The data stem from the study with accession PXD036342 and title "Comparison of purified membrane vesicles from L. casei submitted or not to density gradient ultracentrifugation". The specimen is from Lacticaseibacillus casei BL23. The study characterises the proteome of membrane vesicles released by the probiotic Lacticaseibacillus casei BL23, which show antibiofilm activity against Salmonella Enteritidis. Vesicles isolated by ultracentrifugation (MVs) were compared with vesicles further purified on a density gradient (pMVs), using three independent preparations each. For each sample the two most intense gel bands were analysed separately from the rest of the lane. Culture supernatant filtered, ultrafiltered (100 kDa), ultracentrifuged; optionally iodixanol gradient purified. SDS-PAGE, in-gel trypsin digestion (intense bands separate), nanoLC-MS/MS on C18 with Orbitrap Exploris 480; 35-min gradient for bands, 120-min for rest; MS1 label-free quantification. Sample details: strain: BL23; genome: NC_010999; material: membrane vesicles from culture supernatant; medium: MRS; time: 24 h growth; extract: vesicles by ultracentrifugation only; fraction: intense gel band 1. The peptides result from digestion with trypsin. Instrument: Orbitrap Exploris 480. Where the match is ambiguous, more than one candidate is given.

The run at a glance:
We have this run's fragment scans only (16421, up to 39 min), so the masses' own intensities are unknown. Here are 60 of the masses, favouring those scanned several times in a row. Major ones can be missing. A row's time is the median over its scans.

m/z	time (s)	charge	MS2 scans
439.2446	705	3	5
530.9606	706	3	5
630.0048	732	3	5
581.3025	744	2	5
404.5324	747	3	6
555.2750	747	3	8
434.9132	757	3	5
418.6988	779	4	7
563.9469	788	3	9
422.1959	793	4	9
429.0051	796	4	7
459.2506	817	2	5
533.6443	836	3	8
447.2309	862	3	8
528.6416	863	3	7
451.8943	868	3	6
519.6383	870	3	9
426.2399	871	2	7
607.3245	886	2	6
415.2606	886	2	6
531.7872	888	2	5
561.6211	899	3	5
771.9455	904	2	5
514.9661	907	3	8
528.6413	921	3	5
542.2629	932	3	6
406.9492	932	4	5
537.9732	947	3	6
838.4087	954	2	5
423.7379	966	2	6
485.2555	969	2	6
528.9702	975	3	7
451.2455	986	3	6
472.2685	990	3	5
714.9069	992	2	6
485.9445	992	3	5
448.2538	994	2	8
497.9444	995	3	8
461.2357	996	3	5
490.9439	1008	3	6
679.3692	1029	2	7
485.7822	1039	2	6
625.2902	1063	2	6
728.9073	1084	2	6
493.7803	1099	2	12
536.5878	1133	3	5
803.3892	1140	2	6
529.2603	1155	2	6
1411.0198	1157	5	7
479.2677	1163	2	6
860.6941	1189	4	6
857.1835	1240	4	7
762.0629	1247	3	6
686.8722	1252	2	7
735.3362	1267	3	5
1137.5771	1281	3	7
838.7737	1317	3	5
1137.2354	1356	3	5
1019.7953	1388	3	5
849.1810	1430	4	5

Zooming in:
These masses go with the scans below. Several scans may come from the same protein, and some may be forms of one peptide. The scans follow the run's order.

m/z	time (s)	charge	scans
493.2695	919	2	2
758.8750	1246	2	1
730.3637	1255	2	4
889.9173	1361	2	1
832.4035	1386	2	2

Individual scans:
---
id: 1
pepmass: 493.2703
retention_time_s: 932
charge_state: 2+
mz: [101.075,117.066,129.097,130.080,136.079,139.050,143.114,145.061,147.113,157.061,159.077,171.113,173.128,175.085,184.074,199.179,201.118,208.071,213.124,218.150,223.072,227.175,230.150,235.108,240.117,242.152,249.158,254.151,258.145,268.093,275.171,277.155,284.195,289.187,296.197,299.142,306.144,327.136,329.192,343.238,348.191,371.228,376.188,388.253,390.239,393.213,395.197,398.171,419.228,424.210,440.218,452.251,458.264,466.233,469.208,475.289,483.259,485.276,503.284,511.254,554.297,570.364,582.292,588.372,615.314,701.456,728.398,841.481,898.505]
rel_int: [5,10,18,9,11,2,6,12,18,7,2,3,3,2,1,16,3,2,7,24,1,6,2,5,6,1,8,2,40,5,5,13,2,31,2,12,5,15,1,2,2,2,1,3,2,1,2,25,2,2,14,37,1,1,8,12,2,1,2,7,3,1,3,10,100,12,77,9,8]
Possible identities: {"SGLIYYAAK": "99%"}
From: NlpC/P60 family protein (BGL52_09555, A0AAN1EZG2)
Peak annotations:
y5 615.314
y6 728.398
b3 258.145
y4 452.251
y3 289.187
int(YYA) 398.171
y2 218.150
y1 147.113
int(LI-CO) 199.179
int(YY) 327.136
int(IYY) 440.218
int(IY) 277.155
b2 145.061
int(YY-CO) 299.142
a2 117.066
y7 841.481
int(YYAA) 469.208
int(IY-CO) 249.158
y8 898.505
int(IYYA) 511.254
int(LI) 227.175
int(YA) 235.108
int(YAA) 306.144
int(GL) 171.113
int(GLI) 284.195
a3 230.150
int(LIY) 390.239
b4 371.228

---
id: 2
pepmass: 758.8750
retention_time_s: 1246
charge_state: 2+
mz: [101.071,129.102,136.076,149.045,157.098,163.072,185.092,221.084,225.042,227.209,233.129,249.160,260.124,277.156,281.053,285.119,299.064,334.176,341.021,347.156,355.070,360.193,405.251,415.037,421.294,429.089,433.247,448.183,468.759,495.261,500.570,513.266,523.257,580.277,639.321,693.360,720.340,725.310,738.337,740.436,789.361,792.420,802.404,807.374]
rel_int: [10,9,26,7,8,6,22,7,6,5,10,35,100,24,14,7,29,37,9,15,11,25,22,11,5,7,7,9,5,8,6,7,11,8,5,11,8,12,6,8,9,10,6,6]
Possible identities: {"YLGVPYVYGGTSPSG": "99%"}
From: NlpC/P60 family protein (BGL52_09555, A0AAN1EZG2)
Peak annotations:
y3 260.124
b3 334.176
a2 249.160
Y immonium 136.076
int(VPY) 360.193
b2 277.156
a4 405.251
int(SP) 185.092
y4 347.156
y8 725.310
int(PYVY) 523.257
b6 693.360
b7 792.420
int(GV-CO) 129.102
int(PYVYG) 580.277
int(GV) 157.098
b4 433.247
y2 163.072

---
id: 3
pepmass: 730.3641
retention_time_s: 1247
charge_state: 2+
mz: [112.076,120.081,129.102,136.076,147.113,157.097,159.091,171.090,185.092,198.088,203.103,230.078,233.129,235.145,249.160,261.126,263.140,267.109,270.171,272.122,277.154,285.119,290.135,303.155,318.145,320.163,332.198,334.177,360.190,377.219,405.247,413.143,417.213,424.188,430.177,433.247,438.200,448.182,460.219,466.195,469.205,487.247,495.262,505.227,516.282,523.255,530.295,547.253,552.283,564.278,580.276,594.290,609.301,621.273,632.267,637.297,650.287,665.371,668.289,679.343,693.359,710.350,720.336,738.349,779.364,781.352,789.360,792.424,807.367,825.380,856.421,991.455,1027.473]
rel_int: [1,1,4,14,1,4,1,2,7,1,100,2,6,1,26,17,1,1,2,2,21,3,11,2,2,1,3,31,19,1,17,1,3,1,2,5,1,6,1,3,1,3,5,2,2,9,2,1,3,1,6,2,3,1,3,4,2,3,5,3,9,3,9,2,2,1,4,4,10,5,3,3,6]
Against scan 2, the neutral mass is about 57.02 Da lighter. Recurring here: scan 2's b2, b3, b4, b6 and b7. Moved by the same mass: that scan's y3 to 203.103 (y2 here), y4 to 290.135 (y3 here), y8 to 668.289 (y7 here).
Possible identities: {"YLGVPYVYGGTSPS": "99%"}
From: NlpC/P60 family protein (BGL52_09555, A0AAN1EZG2)
Peak annotations:
y2 203.103
b3 334.177
a2 249.160
b2 277.154
int(VPY) 360.190
a4 405.247
int(PY) 261.126
Y immonium 136.076
y3 290.135
int(PYVY) 523.255
b6 693.359
y2-H2O 185.092
y10 1027.473
int(PYVYG) 580.276
int(PY-CO) 233.129
y7 668.289
b4 433.247
b7 792.424
int(PYVYGG) 637.297
int(GV-CO) 129.102
int(GV) 157.097
int(GVPY) 417.213
y3-H2O 272.122
y6 505.227
b5 530.295
int(YV) 263.140
int(YV-CO) 235.145
int(VYG) 320.163

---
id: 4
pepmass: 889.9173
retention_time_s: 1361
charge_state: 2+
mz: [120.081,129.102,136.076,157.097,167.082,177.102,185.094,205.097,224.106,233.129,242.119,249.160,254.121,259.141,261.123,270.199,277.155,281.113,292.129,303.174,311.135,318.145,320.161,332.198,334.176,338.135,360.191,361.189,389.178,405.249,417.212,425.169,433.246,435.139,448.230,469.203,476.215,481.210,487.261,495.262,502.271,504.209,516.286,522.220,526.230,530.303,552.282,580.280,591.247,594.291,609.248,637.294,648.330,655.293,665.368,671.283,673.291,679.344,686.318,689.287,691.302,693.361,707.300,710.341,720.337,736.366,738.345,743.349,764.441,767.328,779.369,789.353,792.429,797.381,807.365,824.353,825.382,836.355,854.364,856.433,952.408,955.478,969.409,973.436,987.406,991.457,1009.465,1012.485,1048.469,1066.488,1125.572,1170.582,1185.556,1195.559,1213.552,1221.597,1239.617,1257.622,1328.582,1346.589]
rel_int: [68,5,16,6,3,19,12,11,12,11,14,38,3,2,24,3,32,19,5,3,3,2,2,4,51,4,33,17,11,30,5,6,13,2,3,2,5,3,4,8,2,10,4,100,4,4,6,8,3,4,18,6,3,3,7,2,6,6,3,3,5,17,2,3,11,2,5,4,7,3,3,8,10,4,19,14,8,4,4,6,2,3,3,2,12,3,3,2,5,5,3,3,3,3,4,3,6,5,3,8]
Compared with scan 2, the neutral mass is about 262.08 Da heavier. Recurring here: that scan's b2, b3, b4, b6 and b7. Shifted by that mass: that scan's y3 to 522.220 (y5 here), y4 to 609.248 (y6 here), y8 to 987.406 (y10 here).
Possible identities: {"YLGVPYVYGGTSPSGFD": "99%"}
From: NlpC/P60 family protein (BGL52_09555, A0AAN1EZG2)
Peak annotations:
y5 522.220
F immonium 120.081
b3 334.176
a2 249.160
int(VPY) 360.191
b2 277.155
a4 405.249
int(PY) 261.123
int(GF-CO) 177.102
y2 281.113
y6 609.248
b6 693.361
Y immonium 136.076
b4 433.246
y10 987.406
int(SP) 185.094
int(GF) 205.097
int(PY-CO) 233.129
y5-H2O 504.209
b7 792.429
int(PYVYG) 580.280
y13 1346.589
a6 665.368
int(GV) 157.097
y4 425.169
int(PYVYGG) 637.294
int(GV-CO) 129.102
int(GVPY) 417.212
int(SGF) 292.129
b12 1257.622
y3 338.135
b5 530.303
y13-H2O 1328.582
b11 1170.582
y8 767.328
int(SP-H2O) 167.082
y6-H2O 591.247
b2-H2O 259.141
int(VYG) 320.161

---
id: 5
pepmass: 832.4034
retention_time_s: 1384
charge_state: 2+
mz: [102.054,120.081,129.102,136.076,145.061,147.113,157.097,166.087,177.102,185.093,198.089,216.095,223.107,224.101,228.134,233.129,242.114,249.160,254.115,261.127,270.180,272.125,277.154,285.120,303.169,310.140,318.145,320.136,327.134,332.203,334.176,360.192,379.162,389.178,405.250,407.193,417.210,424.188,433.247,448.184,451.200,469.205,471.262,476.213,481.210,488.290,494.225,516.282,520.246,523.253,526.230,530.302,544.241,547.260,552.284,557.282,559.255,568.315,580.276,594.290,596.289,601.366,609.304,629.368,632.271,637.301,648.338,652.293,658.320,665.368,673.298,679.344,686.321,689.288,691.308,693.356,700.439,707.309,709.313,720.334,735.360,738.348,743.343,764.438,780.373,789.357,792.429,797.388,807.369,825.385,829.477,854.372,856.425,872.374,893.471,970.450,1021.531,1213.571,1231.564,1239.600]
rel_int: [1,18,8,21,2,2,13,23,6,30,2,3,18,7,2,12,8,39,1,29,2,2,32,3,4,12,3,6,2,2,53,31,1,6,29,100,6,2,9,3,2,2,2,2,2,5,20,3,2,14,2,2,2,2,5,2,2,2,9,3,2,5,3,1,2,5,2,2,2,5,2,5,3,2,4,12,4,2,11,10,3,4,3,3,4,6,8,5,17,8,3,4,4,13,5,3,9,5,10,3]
Relative to scan 4, the neutral mass is about 115.03 Da lighter. Shared peaks include scan 4's b2, b3, b4, b5, b6 and b7. Shifted by that mass: scan 4's y2 to 166.087 (y1 here), y3 to 223.107 (y2 here), y4 to 310.140 (y3 here), y5 to 407.193 (y4 here), y6 to 494.225 (y5 here).
Possible identities: {"YLGVPYVYGGTSPSGF": "99%"}
From: NlpC/P60 family protein (BGL52_09555, A0AAN1EZG2)
Peak annotations:
y4 407.193
b3 334.176
a2 249.160
b2 277.154
int(VPY) 360.192
int(SP) 185.093
a4 405.250
y1 166.087
Y immonium 136.076
y5 494.225
F immonium 120.081
y2 223.107
int(PYVY) 523.253
y9 872.374
int(GV) 157.097
b6 693.356
y3 310.140
y8 709.313
y12 1231.564
int(PYVYG) 580.276
b4 433.247
int(PSG) 242.114
int(GV-CO) 129.102
b7 792.429
int(PSG-H2O) 224.101
y4-H2O 389.178
int(GVPY) 417.210
a6 665.368
int(PYVYGG) 637.301
y8-H2O 691.308
y9-H2O 854.372
a7 764.438
b12-H2O 1239.600
y5-H2O 476.213
int(LGV) 270.180
int(SG) 145.061
b5 530.302
int(SPS) 272.125
y7 652.293
int(SPS-H2O) 254.115
int(YGGT) 379.162

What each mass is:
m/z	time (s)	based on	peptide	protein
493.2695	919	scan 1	SGLIYYAAK	NlpC/P60 family protein (A0AAN1EZG2)
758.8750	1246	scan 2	YLGVPYVYGGTSPSG	NlpC/P60 family protein (A0AAN1EZG2)
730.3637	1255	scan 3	YLGVPYVYGGTSPS	NlpC/P60 family protein (A0AAN1EZG2)
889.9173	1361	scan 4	YLGVPYVYGGTSPSGFD	NlpC/P60 family protein (A0AAN1EZG2)
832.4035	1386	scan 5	YLGVPYVYGGTSPSGF	NlpC/P60 family protein (A0AAN1EZG2)

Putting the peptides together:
- Scans 1, 2, 3, 4 and 5: 5 peptides of NlpC/P60 family protein (BGL52_09555, A0AAN1EZG2). These scans cover residues 292-308 and 310-318 of its 395 residues.